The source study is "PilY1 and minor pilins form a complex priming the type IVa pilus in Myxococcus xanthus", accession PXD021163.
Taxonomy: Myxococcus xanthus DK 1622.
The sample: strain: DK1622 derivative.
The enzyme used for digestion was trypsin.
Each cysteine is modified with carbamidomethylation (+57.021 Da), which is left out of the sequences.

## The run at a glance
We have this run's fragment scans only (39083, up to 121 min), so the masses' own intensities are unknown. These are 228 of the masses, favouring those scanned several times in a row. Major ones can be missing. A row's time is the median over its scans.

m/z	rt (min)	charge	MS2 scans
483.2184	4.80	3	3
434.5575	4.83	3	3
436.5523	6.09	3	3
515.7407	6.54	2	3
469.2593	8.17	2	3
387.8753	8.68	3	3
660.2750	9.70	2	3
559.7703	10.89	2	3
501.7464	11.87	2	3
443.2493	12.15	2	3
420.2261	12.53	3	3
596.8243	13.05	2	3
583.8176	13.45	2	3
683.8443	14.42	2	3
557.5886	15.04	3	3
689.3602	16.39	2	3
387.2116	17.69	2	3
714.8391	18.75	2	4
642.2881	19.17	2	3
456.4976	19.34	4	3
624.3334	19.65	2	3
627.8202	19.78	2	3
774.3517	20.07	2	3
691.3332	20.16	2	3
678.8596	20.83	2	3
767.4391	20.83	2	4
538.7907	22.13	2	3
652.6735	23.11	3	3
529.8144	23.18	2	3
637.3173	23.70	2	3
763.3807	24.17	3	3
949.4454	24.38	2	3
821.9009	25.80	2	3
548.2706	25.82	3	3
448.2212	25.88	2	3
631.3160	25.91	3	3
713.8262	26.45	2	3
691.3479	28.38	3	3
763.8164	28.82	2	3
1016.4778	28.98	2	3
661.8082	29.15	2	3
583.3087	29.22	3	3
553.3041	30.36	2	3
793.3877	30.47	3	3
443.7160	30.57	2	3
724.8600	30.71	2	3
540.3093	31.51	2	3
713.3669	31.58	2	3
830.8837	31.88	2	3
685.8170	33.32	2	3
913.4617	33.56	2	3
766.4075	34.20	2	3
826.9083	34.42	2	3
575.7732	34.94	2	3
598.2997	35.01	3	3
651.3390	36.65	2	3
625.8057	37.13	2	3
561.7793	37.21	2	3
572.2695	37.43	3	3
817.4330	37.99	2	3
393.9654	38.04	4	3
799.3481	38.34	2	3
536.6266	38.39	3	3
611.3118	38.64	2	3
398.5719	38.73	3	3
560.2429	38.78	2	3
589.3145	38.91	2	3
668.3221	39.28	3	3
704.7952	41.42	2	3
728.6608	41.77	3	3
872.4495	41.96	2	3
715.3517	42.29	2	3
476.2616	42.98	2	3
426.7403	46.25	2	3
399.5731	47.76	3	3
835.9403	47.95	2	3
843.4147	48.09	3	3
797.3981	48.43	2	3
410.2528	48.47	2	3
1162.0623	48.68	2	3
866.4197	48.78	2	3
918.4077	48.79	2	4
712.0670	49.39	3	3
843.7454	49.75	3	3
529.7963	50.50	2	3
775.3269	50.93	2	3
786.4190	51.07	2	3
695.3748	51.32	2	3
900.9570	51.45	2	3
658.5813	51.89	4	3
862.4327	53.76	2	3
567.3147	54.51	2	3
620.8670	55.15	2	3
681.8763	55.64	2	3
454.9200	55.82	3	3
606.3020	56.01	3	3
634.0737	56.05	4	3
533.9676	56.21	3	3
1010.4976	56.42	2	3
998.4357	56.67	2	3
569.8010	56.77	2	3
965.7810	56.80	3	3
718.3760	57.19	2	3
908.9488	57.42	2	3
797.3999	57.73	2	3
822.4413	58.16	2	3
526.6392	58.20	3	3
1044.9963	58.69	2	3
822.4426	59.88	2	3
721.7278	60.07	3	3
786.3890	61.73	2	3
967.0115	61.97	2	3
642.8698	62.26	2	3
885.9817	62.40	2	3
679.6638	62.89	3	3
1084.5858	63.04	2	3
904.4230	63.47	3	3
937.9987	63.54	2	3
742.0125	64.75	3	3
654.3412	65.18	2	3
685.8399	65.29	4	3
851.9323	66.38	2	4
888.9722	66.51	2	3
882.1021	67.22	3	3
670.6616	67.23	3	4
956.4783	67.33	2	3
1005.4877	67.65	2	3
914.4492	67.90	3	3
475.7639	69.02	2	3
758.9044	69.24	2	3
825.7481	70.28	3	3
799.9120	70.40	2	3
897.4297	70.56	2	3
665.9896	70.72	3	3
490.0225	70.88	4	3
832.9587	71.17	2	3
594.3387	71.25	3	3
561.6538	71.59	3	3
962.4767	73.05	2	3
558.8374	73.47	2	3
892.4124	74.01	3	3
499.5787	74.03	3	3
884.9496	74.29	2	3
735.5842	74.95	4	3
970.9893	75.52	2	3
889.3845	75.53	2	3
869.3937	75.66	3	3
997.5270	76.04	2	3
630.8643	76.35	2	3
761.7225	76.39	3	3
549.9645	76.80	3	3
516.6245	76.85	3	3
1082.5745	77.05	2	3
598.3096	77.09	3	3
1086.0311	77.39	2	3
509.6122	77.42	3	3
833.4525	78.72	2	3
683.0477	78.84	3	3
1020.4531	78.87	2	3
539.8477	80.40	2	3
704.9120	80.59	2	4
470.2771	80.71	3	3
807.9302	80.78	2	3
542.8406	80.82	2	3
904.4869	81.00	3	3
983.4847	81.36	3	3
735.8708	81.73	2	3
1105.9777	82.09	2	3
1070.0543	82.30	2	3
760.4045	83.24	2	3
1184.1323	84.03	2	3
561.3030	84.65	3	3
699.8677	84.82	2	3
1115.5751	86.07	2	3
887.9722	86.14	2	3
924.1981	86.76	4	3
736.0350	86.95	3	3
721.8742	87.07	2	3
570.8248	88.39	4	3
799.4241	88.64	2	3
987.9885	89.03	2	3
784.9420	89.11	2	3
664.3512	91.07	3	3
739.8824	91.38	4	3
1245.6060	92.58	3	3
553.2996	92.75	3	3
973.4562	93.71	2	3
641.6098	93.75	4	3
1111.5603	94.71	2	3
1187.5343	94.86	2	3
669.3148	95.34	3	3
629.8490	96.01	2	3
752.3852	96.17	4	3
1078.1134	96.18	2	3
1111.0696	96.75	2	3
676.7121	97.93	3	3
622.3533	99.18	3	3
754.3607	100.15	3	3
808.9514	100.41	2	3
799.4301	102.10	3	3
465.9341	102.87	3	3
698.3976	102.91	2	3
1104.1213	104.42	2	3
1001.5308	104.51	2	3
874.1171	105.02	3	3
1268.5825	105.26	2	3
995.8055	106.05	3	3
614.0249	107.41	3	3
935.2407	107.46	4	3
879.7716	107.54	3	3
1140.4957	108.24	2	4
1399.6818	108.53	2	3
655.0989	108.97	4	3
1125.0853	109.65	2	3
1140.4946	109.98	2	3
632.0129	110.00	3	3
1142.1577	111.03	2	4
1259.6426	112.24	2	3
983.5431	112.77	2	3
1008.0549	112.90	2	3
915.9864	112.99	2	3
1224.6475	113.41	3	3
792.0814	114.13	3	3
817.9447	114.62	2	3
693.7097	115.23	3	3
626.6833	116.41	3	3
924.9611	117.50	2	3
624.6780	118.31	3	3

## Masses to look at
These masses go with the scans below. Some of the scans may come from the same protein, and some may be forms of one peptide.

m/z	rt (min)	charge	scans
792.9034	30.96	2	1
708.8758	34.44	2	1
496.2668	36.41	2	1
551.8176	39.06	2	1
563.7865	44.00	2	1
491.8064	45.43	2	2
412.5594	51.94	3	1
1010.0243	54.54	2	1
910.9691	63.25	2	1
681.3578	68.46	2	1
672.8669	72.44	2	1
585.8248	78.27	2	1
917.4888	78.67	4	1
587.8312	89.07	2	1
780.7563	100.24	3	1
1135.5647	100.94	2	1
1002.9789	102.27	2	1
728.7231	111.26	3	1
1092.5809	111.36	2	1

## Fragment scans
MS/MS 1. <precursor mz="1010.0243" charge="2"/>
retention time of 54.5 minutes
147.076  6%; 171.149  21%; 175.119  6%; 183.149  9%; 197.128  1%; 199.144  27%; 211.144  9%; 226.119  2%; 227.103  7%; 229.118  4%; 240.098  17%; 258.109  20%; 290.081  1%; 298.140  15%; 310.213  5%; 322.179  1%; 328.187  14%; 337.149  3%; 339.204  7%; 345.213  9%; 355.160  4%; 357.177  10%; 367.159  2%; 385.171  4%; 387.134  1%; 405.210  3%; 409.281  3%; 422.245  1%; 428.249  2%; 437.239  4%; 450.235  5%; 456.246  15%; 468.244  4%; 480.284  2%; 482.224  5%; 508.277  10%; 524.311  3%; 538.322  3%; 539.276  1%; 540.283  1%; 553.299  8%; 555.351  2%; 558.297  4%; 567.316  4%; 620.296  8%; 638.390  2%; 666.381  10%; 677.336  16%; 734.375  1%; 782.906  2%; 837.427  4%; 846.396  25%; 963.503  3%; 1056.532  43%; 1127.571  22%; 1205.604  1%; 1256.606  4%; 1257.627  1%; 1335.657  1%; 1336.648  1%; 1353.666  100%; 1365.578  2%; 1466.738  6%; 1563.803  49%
Explained peaks:
175.119 → y1 +R
405.210 → y3 +TE
620.296 → y5 +SQ
846.396 → y7 +PE
1056.532 → y9 +PL
1127.571 → y10 +A
1256.606 → y11 +E
1353.666 → y12 +P
677.336 → y12²⁺
1466.738 → y13 +L
1563.803 → y14 +P
199.144 → b2 +VV
328.187 → b3 +E
456.246 → b4 +Q
553.299 → b5 +P
666.381 → b6 +L
1335.657 → y12-H2O
1336.648 → y12-NH3
837.427 → y15-H2O²⁺
171.149 → a2
428.249 → a4
638.390 → a6
183.149 → internal-PL-CO
211.144 → internal-PL
226.119 → internal-QP
227.103 → internal-PE
229.118 → internal-VE
240.098 → internal-EQ-H2O
258.109 → internal-EQ
298.140 → internal-PEA
337.149 → internal-EQP-H2O
339.204 → internal-QPL
355.160 → internal-EQP
357.177 → internal-VEQ
437.239 → internal-PLPE
468.244 → internal-EQPL
508.277 → internal-PLPEA
Likeliest peptide: VVEQPLPEAPLPESQTER
Conf.: confident, 99%
Source protein: Methyltransferase, RsmB/NOP family (MXAN_3739, Q1D600)

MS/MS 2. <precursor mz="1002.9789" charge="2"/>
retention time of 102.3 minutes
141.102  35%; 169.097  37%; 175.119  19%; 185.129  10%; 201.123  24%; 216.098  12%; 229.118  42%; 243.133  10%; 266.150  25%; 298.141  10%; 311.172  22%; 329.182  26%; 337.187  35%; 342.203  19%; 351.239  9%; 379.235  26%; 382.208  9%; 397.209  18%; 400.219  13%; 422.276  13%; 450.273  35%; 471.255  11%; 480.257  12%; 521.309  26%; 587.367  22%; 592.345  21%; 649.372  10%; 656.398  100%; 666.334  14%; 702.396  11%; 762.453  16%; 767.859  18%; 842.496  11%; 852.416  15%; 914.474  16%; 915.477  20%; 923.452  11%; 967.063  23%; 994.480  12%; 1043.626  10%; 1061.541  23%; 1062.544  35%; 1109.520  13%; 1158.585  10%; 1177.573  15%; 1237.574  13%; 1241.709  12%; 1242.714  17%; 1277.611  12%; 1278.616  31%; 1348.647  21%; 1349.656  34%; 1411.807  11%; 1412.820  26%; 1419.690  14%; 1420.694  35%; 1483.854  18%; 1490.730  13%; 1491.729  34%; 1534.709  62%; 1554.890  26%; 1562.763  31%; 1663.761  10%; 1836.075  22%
Explained peaks:
175.119 → y1 +R
480.257 → y4 +FSA
666.334 → y5 +W
852.416 → y6 +W
923.452 → y7 +A
994.480 → y8 +A
1109.520 → y9 +D
1237.574 → y10 +Q
1534.709 → y13 +PAE
767.859 → y13²⁺
1663.761 → y14 +E
229.118 → b2 +DL
342.203 → b3 +I
201.123 → a2
298.141 → internal-EPA
Likeliest peptide: DLIEPAEQDAAWWFSAR
Conf.: tentative, 50%
Also possible: DLLEPAEQDAAWWFSAR, tentative, 50%
Source protein: Zinc-finger domain-containing protein (MXAN_1511, Q1DC60)
Probable second peptide in the scan: APPAIAAGLAQSLSVPGLEIK (2+), giving b2 169.097, b3 266.150, b4 337.187, b5 450.273, b6 521.309, b7 592.345, b8 649.372, y6 656.398, b9 762.453, y8 842.496, y12 1241.709, y14 1411.807

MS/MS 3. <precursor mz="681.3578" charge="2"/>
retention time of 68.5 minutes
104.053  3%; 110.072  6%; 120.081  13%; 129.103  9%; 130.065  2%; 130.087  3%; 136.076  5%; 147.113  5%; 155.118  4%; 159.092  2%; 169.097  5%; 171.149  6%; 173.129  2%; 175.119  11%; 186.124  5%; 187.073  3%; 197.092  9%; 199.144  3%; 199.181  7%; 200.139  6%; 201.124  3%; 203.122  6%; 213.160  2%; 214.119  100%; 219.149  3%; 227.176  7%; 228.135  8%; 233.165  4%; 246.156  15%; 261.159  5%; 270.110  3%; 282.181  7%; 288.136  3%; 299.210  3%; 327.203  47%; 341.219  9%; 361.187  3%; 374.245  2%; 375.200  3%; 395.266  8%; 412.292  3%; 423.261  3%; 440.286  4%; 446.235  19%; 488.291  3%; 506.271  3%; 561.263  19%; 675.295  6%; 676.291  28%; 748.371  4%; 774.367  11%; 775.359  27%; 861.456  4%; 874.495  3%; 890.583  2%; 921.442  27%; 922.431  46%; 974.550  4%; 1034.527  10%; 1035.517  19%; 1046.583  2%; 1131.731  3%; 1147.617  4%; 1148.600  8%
Explained peaks:
175.119 → y1 +R
874.495 → y8
1046.583 → y10 +TA
288.136 → a2
159.092 → imm. W
Likeliest peptide: EWTASAVSLELR
Conf.: tentative, 55%
Also possible: MSVAVVRGDAEAR picked at isotope +1, doubtful, 5%
Source protein: Uncharacterized protein (MXAN_0716, Q1DED9), if the peptide is right

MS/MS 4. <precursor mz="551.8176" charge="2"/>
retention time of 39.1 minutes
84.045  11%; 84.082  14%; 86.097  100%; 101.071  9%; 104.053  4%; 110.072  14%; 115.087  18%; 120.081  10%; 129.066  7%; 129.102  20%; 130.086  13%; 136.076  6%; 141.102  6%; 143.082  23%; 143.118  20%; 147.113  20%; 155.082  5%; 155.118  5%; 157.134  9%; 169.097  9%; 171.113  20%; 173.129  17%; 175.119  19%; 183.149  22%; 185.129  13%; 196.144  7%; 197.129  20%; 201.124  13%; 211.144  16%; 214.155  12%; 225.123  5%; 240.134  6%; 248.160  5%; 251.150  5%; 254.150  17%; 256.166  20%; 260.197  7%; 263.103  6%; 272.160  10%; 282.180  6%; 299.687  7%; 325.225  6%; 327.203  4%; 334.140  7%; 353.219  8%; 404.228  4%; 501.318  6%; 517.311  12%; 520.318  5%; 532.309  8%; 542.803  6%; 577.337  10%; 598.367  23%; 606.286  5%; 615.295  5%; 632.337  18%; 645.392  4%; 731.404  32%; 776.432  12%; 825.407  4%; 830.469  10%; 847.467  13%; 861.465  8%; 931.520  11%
Explained peaks:
147.113 → y1 +K
260.197 → y2 +L
520.318 → y4 +PY
577.337 → y5 +G
776.432 → y7 +AQ
847.467 → y8 +A
143.082 → b2 +AA
256.166 → b3 +L
327.203 → b4 +A
129.102 → y1-H2O
130.086 → y1-NH3
115.087 → a2
84.045 → imm. Q-NH3
84.082 → imm. K-NH3
86.097 → imm. L/I
101.071 → imm. Q
136.076 → imm. Y
Likeliest peptide: AALAAQGPYLK
Conf.: confident, 99%
Source protein: Methyltransferase, RsmB/NOP family (MXAN_3739, Q1D600)

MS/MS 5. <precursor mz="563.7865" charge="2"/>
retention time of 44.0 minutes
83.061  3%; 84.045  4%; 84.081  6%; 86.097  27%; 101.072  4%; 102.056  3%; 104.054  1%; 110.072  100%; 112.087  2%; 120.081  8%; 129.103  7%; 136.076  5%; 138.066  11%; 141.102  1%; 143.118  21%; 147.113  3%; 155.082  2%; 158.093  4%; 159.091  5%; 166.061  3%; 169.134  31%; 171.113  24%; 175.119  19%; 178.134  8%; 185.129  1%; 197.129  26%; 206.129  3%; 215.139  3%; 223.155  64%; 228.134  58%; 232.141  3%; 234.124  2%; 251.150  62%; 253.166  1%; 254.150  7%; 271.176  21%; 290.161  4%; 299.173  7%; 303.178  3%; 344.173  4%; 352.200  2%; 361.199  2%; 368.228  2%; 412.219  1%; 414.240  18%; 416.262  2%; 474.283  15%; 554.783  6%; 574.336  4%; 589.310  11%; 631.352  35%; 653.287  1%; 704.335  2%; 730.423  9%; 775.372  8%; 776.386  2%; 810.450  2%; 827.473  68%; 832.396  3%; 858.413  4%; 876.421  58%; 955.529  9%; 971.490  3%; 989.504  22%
Explained peaks:
175.119 → y1 +R
361.199 → y2 +W
474.283 → y3 +L
589.310 → y4 +D
704.335 → y5 +D
775.372 → y6 +A
876.421 → y7 +T
989.504 → y8 +L
251.150 → b2 +HL
352.200 → b3 +T
653.287 → b6 +ADD
158.093 → y1-NH3
344.173 → y2-NH3
858.413 → y7-H2O
971.490 → y8-H2O
223.155 → a2
554.783 → precursor-H2O²⁺
197.129 → internal-LT-H2O
215.139 → internal-LT
86.097 → imm. L/I
110.072 → imm. H
112.087 → imm. R-NH3
159.091 → imm. W
Likeliest peptide: HLTADDLWR
Conf.: confident, 99%
Source protein: Zinc-finger domain-containing protein (MXAN_1511, Q1DC60)
Probable second peptide in the scan: GLGAPVGSALAGR (2+), giving b2 171.113, b3 228.134, y2 232.141, b4 299.173, y3 303.178, y4 416.262, y7 631.352, y8 730.423, y9 827.473, y11 955.529

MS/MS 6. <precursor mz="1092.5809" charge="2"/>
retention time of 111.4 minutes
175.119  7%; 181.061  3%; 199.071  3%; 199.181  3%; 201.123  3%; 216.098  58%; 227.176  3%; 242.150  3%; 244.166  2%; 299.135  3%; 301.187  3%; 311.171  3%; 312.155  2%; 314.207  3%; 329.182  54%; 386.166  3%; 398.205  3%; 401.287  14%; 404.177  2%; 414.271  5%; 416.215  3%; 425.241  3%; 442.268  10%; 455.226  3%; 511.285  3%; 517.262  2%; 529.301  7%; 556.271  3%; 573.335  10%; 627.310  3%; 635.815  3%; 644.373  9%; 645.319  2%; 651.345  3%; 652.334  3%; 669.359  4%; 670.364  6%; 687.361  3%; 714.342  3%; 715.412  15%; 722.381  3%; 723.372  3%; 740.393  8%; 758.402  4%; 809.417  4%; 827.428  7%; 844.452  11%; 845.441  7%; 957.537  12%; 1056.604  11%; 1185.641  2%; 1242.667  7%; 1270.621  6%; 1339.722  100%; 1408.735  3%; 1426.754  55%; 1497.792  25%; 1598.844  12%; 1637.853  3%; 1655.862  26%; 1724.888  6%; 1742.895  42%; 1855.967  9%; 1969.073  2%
Explained peaks:
175.119 → y1 +R
401.287 → y3 +LL
573.335 → y5 +GD
644.373 → y6 +A
715.412 → y7 +A
844.452 → y8 +E
957.537 → y9 +L
1056.604 → y10 +V
1185.641 → y11 +E
1242.667 → y12 +G
1339.722 → y13 +P
670.364 → y13²⁺
1426.754 → y14 +S
1497.792 → y15 +A
1598.844 → y16 +T
1655.862 → y17 +G
1742.895 → y18 +S
1855.967 → y19 +L
1969.073 → y20 +L
216.098 → b2 +SQ
329.182 → b3 +L
442.268 → b4 +L
529.301 → b5 +S
687.361 → b7 +GT
758.402 → b8 +A
845.441 → b9 +S
1408.735 → y14-H2O
1637.853 → y17-H2O
1724.888 → y18-H2O
199.071 → b2-NH3
311.171 → b3-H2O
312.155 → b3-NH3
425.241 → b4-NH3
511.285 → b5-H2O
669.359 → b7-H2O
740.393 → b8-H2O
827.428 → b9-H2O
301.187 → a3
414.271 → a4
199.181 → internal-LL-CO
201.123 → internal-LS
227.176 → internal-LL
242.150 → internal-QL
314.207 → internal-LLS
Likeliest peptide: SQLLSGTASPGEVLEAAGDLLR
Conf.: confident, 99%
Source protein: Zinc-finger domain-containing protein (MXAN_1511, Q1DC60)

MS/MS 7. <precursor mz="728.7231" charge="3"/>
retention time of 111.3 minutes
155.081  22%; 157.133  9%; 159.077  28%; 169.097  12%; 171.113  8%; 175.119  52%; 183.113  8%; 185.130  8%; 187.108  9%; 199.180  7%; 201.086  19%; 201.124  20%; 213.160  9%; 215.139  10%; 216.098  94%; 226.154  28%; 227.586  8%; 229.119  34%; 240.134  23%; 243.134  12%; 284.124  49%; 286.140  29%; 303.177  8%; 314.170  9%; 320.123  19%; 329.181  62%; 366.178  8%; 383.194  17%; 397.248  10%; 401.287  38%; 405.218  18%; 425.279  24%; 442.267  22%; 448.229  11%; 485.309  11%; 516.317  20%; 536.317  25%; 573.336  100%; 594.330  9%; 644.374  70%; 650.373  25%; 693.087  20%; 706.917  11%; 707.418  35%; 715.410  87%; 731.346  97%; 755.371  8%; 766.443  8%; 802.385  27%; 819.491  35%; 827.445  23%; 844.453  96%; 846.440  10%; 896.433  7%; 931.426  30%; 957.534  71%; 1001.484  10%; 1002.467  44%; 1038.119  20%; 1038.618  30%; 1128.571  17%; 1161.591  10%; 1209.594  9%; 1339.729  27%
The same neutral mass as scan 6, in a different charge state and at about the same time. Shared peaks include scan 6's y1, y3, y5, y6, y7, y8, y9 and y13.
Explained peaks:
175.119 → y1 +R
401.287 → y3 +LL
516.317 → y4 +D
573.336 → y5 +G
644.374 → y6 +A
715.410 → y7 +A
844.453 → y8 +E
957.534 → y9 +L
1339.729 → y13
216.098 → b2 +SQ
329.181 → b3 +L
442.267 → b4 +L
155.081 → internal-PG
183.113 → internal-LS-H2O
201.086 → internal-EA
201.124 → internal-LS
213.160 → internal-VL
215.139 → internal-LE-CO
229.119 → internal-EV
243.134 → internal-LE
284.124 → internal-PGE
286.140 → internal-GEV
314.170 → internal-LEA
383.194 → internal-PGEV
Likeliest peptide: SQLLSGTASPGEVLEAAGDLLR
Conf.: confident, 99%
Source protein: Zinc-finger domain-containing protein (MXAN_1511, Q1DC60)
Probable second peptide in the scan: SAEAAETLVEALAEAPADWSR (3+), giving b2 159.077, y3 448.229, y6 731.346, y7 802.385, y8 931.426, b10 1001.484, y9 1002.467

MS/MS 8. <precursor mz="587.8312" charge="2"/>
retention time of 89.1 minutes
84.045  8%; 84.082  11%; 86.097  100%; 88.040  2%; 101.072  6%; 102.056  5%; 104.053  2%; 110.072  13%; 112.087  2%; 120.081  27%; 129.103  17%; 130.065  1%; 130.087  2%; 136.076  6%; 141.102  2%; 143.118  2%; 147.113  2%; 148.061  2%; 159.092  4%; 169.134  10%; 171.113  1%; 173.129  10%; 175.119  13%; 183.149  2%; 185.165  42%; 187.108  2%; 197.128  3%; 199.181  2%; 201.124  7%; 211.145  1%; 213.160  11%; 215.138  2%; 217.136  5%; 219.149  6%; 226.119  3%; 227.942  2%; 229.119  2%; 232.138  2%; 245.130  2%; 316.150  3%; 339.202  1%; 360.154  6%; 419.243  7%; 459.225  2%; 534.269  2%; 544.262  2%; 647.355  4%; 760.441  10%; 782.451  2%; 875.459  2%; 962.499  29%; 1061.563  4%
Explained peaks:
175.119 → y1 +R
419.243 → y3 +MI
534.269 → y4 +D
647.355 → y5 +L
760.441 → y6 +L
875.459 → y7 +D
962.499 → y8 +S
1061.563 → y9 +V
213.160 → b2 +IV
185.165 → a2
187.108 → internal-VS
201.124 → internal-DL-CO
217.136 → internal-MI-CO
229.119 → internal-DL
245.130 → internal-MI
316.150 → internal-SDL
86.097 → imm. L/I
88.040 → imm. D
104.053 → imm. M
112.087 → imm. R-NH3
Likeliest peptide: IVSDLLDMIR
Conf.: confident, 99%
Source protein: histidine kinase (MXAN_4246, Q1D4K2)

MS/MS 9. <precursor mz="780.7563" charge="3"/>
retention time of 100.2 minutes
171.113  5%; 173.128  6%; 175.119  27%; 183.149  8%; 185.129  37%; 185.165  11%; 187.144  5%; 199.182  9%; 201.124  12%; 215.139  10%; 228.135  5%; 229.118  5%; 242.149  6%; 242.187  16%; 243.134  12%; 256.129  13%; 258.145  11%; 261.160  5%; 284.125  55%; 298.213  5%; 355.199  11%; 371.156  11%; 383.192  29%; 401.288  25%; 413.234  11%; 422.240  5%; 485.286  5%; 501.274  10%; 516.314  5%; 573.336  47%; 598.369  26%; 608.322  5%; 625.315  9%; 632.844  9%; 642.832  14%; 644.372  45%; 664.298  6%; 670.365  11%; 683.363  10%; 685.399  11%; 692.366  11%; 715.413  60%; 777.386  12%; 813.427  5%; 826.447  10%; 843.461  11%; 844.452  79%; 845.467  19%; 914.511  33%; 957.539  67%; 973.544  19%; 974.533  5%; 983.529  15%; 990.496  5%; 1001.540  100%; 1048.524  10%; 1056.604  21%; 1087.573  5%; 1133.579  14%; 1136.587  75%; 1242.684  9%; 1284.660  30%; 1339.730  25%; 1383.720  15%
Compared with scan 7, this peptide measures about 156.10 Da heavier. The peaks in common include that scan's y3, y4, y5, y6, y7, y8, y9 and y13. Shifted by that mass: scan 7's b3 to 485.286 (b4 here), b4 to 598.369 (b5 here).
Explained peaks:
175.119 → y1 +R
401.288 → y3 +LL
516.314 → y4 +D
573.336 → y5 +G
644.372 → y6 +A
715.413 → y7 +A
844.452 → y8 +E
957.539 → y9 +L
1056.604 → y10 +V
1242.684 → y12 +GE
1339.730 → y13 +P
670.365 → y13²⁺
485.286 → b4
598.369 → b5 +L
685.399 → b6 +S
843.461 → b8 +GT
422.240 → b8²⁺
914.511 → b9 +A
1001.540 → b10 +S
501.274 → b10²⁺
1284.660 → b13 +PGE
642.832 → b13²⁺
1383.720 → b14 +V
692.366 → b14²⁺
813.427 → b16²⁺ +LE
826.447 → b8-NH3
413.234 → b8-H2O²⁺
983.529 → b10-H2O
683.363 → b14-H2O²⁺
973.544 → a10
173.128 → internal-LS-CO
201.124 → internal-LS
215.139 → internal-LE-CO
229.118 → internal-EV
242.149 → internal-QL
243.134 → internal-LE
256.129 → internal-ASP
258.145 → internal-LSG
284.125 → internal-PGE
371.156 → internal-SPGE
383.192 → internal-PGEV
Likeliest peptide: RSQLLSGTASPGEVLEAAGDLLR
Conf.: confident, 99%
Source protein: Zinc-finger domain-containing protein (MXAN_1511, Q1DC60)

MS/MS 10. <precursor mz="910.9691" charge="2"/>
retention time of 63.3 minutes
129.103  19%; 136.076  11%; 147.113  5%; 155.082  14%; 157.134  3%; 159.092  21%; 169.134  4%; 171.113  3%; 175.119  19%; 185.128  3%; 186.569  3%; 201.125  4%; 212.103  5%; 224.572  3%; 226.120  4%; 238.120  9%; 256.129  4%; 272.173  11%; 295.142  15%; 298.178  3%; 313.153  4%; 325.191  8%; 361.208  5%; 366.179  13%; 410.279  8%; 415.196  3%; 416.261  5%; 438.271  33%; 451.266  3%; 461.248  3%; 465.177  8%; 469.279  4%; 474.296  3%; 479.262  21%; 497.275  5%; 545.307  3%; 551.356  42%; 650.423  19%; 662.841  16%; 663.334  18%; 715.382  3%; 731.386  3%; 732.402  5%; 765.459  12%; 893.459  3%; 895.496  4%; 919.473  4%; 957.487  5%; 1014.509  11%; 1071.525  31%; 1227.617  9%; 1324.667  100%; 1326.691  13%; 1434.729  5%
Explained peaks:
175.119 → y1 +R
416.261 → y3 +QL
545.307 → y4 +E
731.386 → y5 +W
957.487 → y7 +PE
1014.509 → y8 +G
1071.525 → y9 +G
1227.617 → y11 +GV
1324.667 → y12 +P
662.841 → y12²⁺
185.128 → b2 +LA
497.275 → b6
479.262 → b6-H2O
732.402 → b9-H2O
157.134 → a2
469.279 → a6
155.082 → internal-GP
212.103 → internal-GPG
226.120 → internal-AGP
238.120 → internal-PGT-H2O
256.129 → internal-PGT
313.153 → internal-GPGT
159.092 → imm. W
Likeliest peptide: LAGPGTPGVGGPEWEQLR
Conf.: confident, 99%
Source protein: Uncharacterized protein (MXAN_1999, Q1DAT9)

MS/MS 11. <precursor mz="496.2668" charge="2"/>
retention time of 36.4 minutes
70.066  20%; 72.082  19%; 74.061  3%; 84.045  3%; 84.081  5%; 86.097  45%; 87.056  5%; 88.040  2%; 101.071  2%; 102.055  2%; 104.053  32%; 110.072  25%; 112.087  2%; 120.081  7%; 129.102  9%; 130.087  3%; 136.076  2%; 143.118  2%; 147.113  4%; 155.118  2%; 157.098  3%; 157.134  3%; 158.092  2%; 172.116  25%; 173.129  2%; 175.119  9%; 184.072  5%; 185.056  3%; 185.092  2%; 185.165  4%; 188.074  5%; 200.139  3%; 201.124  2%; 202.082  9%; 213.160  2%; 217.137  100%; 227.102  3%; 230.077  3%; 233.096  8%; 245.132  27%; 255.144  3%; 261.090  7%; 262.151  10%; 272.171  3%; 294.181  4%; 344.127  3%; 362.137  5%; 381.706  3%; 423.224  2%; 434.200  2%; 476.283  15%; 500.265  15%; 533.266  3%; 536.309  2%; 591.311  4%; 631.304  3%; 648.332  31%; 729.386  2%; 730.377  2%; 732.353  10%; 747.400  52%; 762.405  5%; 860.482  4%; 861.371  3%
Explained peaks:
175.119 → y1 +R
262.151 → y2 +S
476.283 → y4 +TL
591.311 → y5 +D
648.332 → y6 +G
747.400 → y7 +V
860.482 → y8 +I
245.132 → b2 +MI
730.377 → b7
158.092 → y1-NH3
631.304 → y6-NH3
729.386 → y7-H2O
217.137 → a2
129.102 → internal-VG-CO
157.098 → internal-VG
173.129 → internal-LS-CO
185.165 → internal-IV-CO
201.124 → internal-LS
213.160 → internal-IV
72.082 → imm. V
74.061 → imm. T
86.097 → imm. L/I
88.040 → imm. D
104.053 → imm. M
112.087 → imm. R-NH3
Likeliest peptide: MIVGDTLSR
Conf.: confident, 99%
Source protein: Zinc-finger domain-containing protein (MXAN_1511, Q1DC60)

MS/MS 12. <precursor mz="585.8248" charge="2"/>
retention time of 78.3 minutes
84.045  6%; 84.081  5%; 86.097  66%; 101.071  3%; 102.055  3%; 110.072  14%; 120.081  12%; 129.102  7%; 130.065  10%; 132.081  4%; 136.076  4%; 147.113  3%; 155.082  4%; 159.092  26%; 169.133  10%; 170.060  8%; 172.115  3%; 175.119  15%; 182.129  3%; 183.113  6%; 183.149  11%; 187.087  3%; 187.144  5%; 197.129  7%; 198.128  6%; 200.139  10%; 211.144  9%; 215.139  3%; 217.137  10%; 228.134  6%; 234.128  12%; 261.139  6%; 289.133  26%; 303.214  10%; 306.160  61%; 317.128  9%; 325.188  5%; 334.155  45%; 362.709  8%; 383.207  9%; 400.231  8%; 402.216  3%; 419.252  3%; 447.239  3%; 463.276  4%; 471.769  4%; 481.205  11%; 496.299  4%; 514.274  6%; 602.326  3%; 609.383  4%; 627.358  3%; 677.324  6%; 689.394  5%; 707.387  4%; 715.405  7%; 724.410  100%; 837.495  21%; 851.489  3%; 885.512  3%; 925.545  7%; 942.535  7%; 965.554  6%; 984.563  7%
Explained peaks:
175.119 → y1 +R
400.231 → y3 +PQ
514.274 → y4 +N
627.358 → y5 +L
724.410 → y6 +P
362.709 → y6²⁺
837.495 → y7 +I
419.252 → y7²⁺
984.563 → y8 +F
334.155 → b2 +WF
447.239 → b3 +I
383.207 → y3-NH3
707.387 → y6-NH3
306.160 → a2
183.149 → internal-IP-CO
200.139 → internal-LN-CO
211.144 → internal-IP
228.134 → internal-LN
325.188 → internal-PLN
84.045 → imm. Q-NH3
86.097 → imm. L/I
101.071 → imm. Q
120.081 → imm. F
159.092 → imm. W
Likeliest peptide: WFIPLNPQR
Conf.: confident, 99%
Source protein: Zinc-finger domain-containing protein (MXAN_1511, Q1DC60)

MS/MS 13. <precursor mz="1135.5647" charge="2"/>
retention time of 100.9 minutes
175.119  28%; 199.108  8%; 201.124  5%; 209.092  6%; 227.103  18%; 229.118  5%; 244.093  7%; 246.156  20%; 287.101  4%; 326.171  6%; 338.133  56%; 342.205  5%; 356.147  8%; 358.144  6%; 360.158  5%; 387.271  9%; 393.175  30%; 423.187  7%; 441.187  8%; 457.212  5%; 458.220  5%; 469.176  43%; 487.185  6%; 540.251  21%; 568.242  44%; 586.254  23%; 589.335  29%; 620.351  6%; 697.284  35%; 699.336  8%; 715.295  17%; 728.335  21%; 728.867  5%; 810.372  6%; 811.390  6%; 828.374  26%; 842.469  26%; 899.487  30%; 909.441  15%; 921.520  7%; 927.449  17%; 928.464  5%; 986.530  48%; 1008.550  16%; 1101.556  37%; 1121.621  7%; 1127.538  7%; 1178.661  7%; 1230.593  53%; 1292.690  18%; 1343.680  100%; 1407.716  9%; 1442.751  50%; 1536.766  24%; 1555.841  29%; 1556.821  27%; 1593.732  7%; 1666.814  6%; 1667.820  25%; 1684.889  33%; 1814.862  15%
Explained peaks:
175.119 → y1 +R
387.271 → y3 +VI
589.335 → y5 +SD
842.469 → y8 +PGV
899.487 → y9 +G
986.530 → y10 +S
1101.556 → y11 +D
1230.593 → y12 +E
1343.680 → y13 +L
1442.751 → y14 +V
1555.841 → y15 +L
1684.889 → y16 +E
227.103 → b2 +EP
356.147 → b3 +E
487.185 → b4 +M
586.254 → b5 +V
715.295 → b6 +E
828.374 → b7 +L
927.449 → b8 +V
209.092 → b2-H2O
338.133 → b3-H2O
469.176 → b4-H2O
568.242 → b5-H2O
697.284 → b6-H2O
810.372 → b7-H2O
909.441 → b8-H2O
199.108 → a2
201.124 → internal-VE-CO
229.118 → internal-VE
358.144 → internal-PEM
360.158 → internal-EMV
457.212 → internal-PEMV
699.336 → internal-PEMVEL
Likeliest peptide: EPEMVELVLEDSGPGVSDVIR
Conf.: confident, 99%
Source protein: histidine kinase (MXAN_4246, Q1D4K2)

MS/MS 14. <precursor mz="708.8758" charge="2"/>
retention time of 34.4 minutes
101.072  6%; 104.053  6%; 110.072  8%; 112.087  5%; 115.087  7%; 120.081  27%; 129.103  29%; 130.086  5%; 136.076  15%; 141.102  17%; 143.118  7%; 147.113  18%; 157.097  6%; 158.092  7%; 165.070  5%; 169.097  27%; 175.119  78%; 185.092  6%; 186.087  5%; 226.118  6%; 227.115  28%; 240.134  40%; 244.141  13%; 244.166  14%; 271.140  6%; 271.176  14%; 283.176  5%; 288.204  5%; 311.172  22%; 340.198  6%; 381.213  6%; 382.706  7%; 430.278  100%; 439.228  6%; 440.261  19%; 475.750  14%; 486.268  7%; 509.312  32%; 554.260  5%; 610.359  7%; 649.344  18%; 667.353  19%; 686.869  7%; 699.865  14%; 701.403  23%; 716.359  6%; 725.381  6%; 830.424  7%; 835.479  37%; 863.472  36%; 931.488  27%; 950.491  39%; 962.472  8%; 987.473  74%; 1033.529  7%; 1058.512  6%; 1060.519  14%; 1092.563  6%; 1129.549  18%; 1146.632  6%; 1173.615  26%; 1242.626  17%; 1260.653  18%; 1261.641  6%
Explained peaks:
175.119 → y1 +R
288.204 → y2 +L
430.278 → y4 +AA
931.488 → y9
1060.519 → y10 +E
1173.615 → y11 +L
244.141 → b2 +SR
486.268 → b4 +LE
716.359 → b6 +TE
987.473 → b9 +GVD
1058.512 → b10 +A
1129.549 → b11 +A
1242.626 → b12 +L
158.092 → y1-NH3
271.176 → y2-NH3
227.115 → b2-NH3
340.198 → b3-NH3
699.865 → precursor-H2O²⁺
129.103 → internal-GV-CO
157.097 → internal-GV
112.087 → imm. R-NH3
Likeliest peptide: SRLETEGVDAALR
Conf.: confident, 99%
Source protein: Zinc-finger domain-containing protein (MXAN_1511, Q1DC60)
Probable second peptide in the scan: ASRPAPSPVPAAAPQDTPPAPK (3+), giving y1 147.113, y2 244.166, y5 509.312, y6 610.359, b7 667.353, y7 725.381, b9 863.472, y9 950.491, y11 1092.563, y13 1260.653

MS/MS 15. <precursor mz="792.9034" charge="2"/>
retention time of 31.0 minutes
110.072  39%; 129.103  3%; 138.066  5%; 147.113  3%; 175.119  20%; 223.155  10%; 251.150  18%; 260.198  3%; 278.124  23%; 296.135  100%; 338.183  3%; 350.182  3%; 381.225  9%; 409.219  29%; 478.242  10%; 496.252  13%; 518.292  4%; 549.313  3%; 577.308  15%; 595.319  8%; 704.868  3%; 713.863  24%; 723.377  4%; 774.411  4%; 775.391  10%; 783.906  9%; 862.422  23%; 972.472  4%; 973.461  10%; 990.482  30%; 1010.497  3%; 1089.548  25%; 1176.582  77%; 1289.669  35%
Explained peaks:
175.119 → y1 +R
518.292 → y4 +TLE
862.422 → y8
990.482 → y9 +Q
1089.548 → y10 +V
1176.582 → y11 +S
1289.669 → y12 +L
713.863 → y13²⁺ +H
296.135 → b3 +SAH
409.219 → b4 +L
496.252 → b5 +S
595.319 → b6 +V
723.377 → b7 +Q
972.472 → y9-H2O
973.461 → y9-NH3
704.868 → y13-H2O²⁺
278.124 → b3-H2O
478.242 → b5-H2O
577.308 → b6-H2O
381.225 → a4
783.906 → precursor-H2O²⁺
223.155 → internal-HL-CO
251.150 → internal-HL
338.183 → internal-HLS
110.072 → imm. H
Likeliest peptide: SAHLSVQAGSETLER
Conf.: confident, 99%
Source protein: Zinc-finger domain-containing protein (MXAN_1511, Q1DC60)

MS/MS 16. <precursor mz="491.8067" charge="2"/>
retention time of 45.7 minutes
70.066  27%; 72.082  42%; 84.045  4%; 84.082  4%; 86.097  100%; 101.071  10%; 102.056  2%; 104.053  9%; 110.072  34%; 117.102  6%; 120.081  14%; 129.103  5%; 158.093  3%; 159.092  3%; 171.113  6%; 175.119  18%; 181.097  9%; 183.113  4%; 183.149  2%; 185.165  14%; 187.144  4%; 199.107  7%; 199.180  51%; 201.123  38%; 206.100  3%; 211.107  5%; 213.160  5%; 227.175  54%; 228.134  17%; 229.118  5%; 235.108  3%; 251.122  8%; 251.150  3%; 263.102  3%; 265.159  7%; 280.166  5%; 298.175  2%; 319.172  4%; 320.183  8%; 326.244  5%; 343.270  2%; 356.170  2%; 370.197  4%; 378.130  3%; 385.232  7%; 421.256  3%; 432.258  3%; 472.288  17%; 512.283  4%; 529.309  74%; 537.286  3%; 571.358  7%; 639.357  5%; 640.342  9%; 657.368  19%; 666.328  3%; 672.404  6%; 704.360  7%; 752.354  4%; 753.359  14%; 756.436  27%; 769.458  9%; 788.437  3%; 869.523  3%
Explained peaks:
175.119 → y1 +R
319.172 → y3 +SG
432.258 → y4 +L
529.309 → y5 +P
265.159 → y5²⁺
657.368 → y6 +Q
756.436 → y7 +V
869.523 → y8 +L
227.175 → b2 +LL
326.244 → b3 +V
158.093 → y1-NH3
512.283 → y5-NH3
639.357 → y6-H2O
640.342 → y6-NH3
320.183 → y6-H2O²⁺
199.180 → a2
183.113 → internal-LS-H2O
185.165 → internal-LV-CO
201.123 → internal-LS
213.160 → internal-LV
228.134 → internal-VQ
280.166 → internal-PLS-H2O
298.175 → internal-PLS
70.066 → imm. P
72.082 → imm. V
84.045 → imm. Q-NH3
86.097 → imm. L/I
101.071 → imm. Q
Likeliest peptide: LLVQPLSGR
Conf.: confident, 99%
Source protein: Zinc-finger domain-containing protein (MXAN_1511, Q1DC60)

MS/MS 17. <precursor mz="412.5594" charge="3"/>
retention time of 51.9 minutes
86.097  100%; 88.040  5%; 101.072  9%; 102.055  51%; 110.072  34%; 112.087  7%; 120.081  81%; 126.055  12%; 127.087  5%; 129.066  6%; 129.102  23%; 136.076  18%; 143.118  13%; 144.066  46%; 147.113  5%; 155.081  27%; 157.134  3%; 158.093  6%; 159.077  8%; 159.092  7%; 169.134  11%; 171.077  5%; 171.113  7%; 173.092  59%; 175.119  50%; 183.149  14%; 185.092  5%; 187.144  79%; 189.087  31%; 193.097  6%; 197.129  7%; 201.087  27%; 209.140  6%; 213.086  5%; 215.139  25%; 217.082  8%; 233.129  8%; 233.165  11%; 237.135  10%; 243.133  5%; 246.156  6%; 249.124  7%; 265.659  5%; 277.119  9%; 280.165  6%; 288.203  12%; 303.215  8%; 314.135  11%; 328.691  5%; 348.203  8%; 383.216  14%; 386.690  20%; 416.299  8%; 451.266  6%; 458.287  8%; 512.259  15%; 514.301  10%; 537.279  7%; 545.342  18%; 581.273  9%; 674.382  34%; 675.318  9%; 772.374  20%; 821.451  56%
Explained peaks:
175.119 → y1 +R
303.215 → y2 +K
416.299 → y3 +L
545.342 → y4 +E
674.382 → y5 +E
821.451 → y6 +F
201.087 → b2 +AE
158.093 → y1-NH3
328.691 → y5-H2O²⁺
173.092 → a2
86.097 → imm. L/I
102.055 → imm. E
112.087 → imm. R-NH3
120.081 → imm. F
Likeliest peptide: AETLFEELKR
Conf.: confident, 99%
Source protein: histidine kinase (MXAN_4246, Q1D4K2)

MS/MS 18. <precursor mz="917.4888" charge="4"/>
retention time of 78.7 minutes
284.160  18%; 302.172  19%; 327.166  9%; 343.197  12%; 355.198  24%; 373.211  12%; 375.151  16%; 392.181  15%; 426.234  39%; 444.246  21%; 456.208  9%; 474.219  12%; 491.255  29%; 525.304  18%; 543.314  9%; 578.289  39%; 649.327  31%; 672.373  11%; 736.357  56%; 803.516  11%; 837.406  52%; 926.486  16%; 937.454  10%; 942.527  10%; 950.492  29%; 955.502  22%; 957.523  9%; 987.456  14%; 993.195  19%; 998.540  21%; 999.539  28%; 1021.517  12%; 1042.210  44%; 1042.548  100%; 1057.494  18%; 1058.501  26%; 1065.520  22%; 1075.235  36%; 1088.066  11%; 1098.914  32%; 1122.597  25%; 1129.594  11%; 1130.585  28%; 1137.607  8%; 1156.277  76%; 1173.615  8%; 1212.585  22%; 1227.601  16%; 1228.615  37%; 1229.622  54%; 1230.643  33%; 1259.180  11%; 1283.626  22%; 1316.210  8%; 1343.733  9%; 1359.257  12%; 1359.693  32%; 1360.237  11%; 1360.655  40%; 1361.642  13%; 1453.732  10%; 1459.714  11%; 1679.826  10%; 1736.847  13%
Explained peaks:
491.255 → y5
578.289 → y6 +S
649.327 → y7 +A
736.357 → y8 +S
837.406 → y9 +T
950.492 → y10 +L
1065.520 → y11 +D
1212.585 → y12 +F
1283.626 → y13 +A
1453.732 → y15 +GI
1679.826 → y17 +PE
1736.847 → y18 +G
937.454 → y19²⁺ +H
926.486 → y28³⁺
955.502 → y29³⁺ +S
993.195 → y30³⁺ +L
1042.210 → y31³⁺ +F
1075.235 → y32³⁺ +V
1098.914 → y33³⁺ +A
1122.597 → y34³⁺ +A
1156.277 → y35³⁺ +T
302.172 → b3 +TVT
373.211 → b4 +A
444.246 → b5 +A
543.314 → b6 +V
284.160 → b3-H2O
355.198 → b4-H2O
426.234 → b5-H2O
525.304 → b6-H2O
672.373 → b7-H2O
343.197 → internal-VTAA
1042.548 → y31³⁺ 13C
Likeliest peptide: TVTAAVFLSPGRPSLKPAHGPEGIAFDLTSASSTGAR
Conf.: confident, 99%
Source protein: Zinc-finger domain-containing protein (MXAN_1511, Q1DC60)
Probable second peptide in the scan: STGEVMGLANDYASAFAK (2+), giving b4 375.151, b5 474.219, y10 1057.494, y12 1227.601

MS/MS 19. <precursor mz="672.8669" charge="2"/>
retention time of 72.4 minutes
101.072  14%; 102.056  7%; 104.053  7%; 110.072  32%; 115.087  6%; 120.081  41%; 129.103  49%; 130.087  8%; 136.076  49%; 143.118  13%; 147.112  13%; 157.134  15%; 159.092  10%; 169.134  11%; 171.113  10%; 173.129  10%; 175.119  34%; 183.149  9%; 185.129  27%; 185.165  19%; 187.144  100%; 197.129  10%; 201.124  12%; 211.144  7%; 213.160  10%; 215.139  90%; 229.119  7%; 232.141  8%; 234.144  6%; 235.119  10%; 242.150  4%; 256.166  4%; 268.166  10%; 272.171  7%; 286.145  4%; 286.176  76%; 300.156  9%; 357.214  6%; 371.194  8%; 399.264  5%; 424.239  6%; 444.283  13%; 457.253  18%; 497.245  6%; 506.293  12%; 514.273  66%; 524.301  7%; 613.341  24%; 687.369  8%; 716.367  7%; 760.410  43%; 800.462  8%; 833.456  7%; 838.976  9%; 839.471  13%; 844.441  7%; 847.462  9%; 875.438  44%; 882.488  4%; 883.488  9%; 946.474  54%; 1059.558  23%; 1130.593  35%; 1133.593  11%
Explained peaks:
175.119 → y1 +R
232.141 → y2 +G
457.253 → y4 +PQ
514.273 → y5 +G
613.341 → y6 +V
760.410 → y7 +F
875.438 → y8 +D
946.474 → y9 +A
1059.558 → y10 +L
1130.593 → y11 +A
215.139 → b2 +TL
286.176 → b3 +A
399.264 → b4 +L
497.245 → y5-NH3
197.129 → b2-H2O
268.166 → b3-H2O
187.144 → a2
157.134 → internal-LA-CO
185.129 → internal-LA
256.166 → internal-ALA
300.156 → internal-LAD
371.194 → internal-ALAD
101.072 → imm. Q
120.081 → imm. F
Likeliest peptide: TLALADFVGPQGR
Conf.: confident, 99%
Source protein: Methyltransferase, RsmB/NOP family (MXAN_3739, Q1D600)

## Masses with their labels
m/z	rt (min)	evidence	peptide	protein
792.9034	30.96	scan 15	SAHLSVQAGSETLER	Zinc-finger domain-containing protein (Q1DC60)
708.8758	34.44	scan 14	SRLETEGVDAALR	Zinc-finger domain-containing protein (Q1DC60)
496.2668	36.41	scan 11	MIVGDTLSR	Zinc-finger domain-containing protein (Q1DC60)
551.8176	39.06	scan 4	AALAAQGPYLK	Methyltransferase, RsmB/NOP family (Q1D600)
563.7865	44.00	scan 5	HLTADDLWR	Zinc-finger domain-containing protein (Q1DC60)
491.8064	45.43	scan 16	LLVQPLSGR	Zinc-finger domain-containing protein (Q1DC60)
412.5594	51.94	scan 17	AETLFEELKR	histidine kinase (Q1D4K2)
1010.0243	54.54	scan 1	VVEQPLPEAPLPESQTER	Methyltransferase, RsmB/NOP family (Q1D600)
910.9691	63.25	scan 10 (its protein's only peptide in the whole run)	LAGPGTPGVGGPEWEQLR	Uncharacterized protein (Q1DAT9) (rests on one peptide)
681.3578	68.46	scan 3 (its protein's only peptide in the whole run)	EWTASAVSLELR (uncertain)	Uncharacterized protein (Q1DED9), if the peptide is right (rests on one peptide)
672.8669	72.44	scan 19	TLALADFVGPQGR	Methyltransferase, RsmB/NOP family (Q1D600)
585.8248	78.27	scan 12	WFIPLNPQR	Zinc-finger domain-containing protein (Q1DC60)
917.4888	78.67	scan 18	TVTAAVFLSPGRPSLKPAHGPEGIAFDLTSASSTGAR	Zinc-finger domain-containing protein (Q1DC60)
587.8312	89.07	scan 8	IVSDLLDMIR	histidine kinase (Q1D4K2)
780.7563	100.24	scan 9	RSQLLSGTASPGEVLEAAGDLLR	Zinc-finger domain-containing protein (Q1DC60)
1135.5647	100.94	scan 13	EPEMVELVLEDSGPGVSDVIR	histidine kinase (Q1D4K2)
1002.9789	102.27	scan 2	DLIEPAEQDAAWWFSAR (I or L uncertain)	Zinc-finger domain-containing protein (Q1DC60)
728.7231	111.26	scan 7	SQLLSGTASPGEVLEAAGDLLR	Zinc-finger domain-containing protein (Q1DC60)
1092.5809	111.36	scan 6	SQLLSGTASPGEVLEAAGDLLR	Zinc-finger domain-containing protein (Q1DC60)

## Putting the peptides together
- Scans 1, 4 and 19: 3 peptides of Methyltransferase, RsmB/NOP family (MXAN_3739, Q1D600). These scans cover residues 106-123, 251-263 and 394-404 of its 428 residues.
- Scans 2, 5, 6, 7, 9, 11, 12, 14, 15, 16 and 18: 10 peptides of Zinc-finger domain-containing protein (MXAN_1511, Q1DC60). These scans cover residues 1-9, 14-36, 39-51, 154-162, 167-183, 227-235 and 331-391 of its 395 residues.
- Scans 8, 13 and 17: 3 peptides of histidine kinase (MXAN_4246, Q1D4K2). These scans cover residues 2-11, 224-233 and 311-331 of its 396 residues.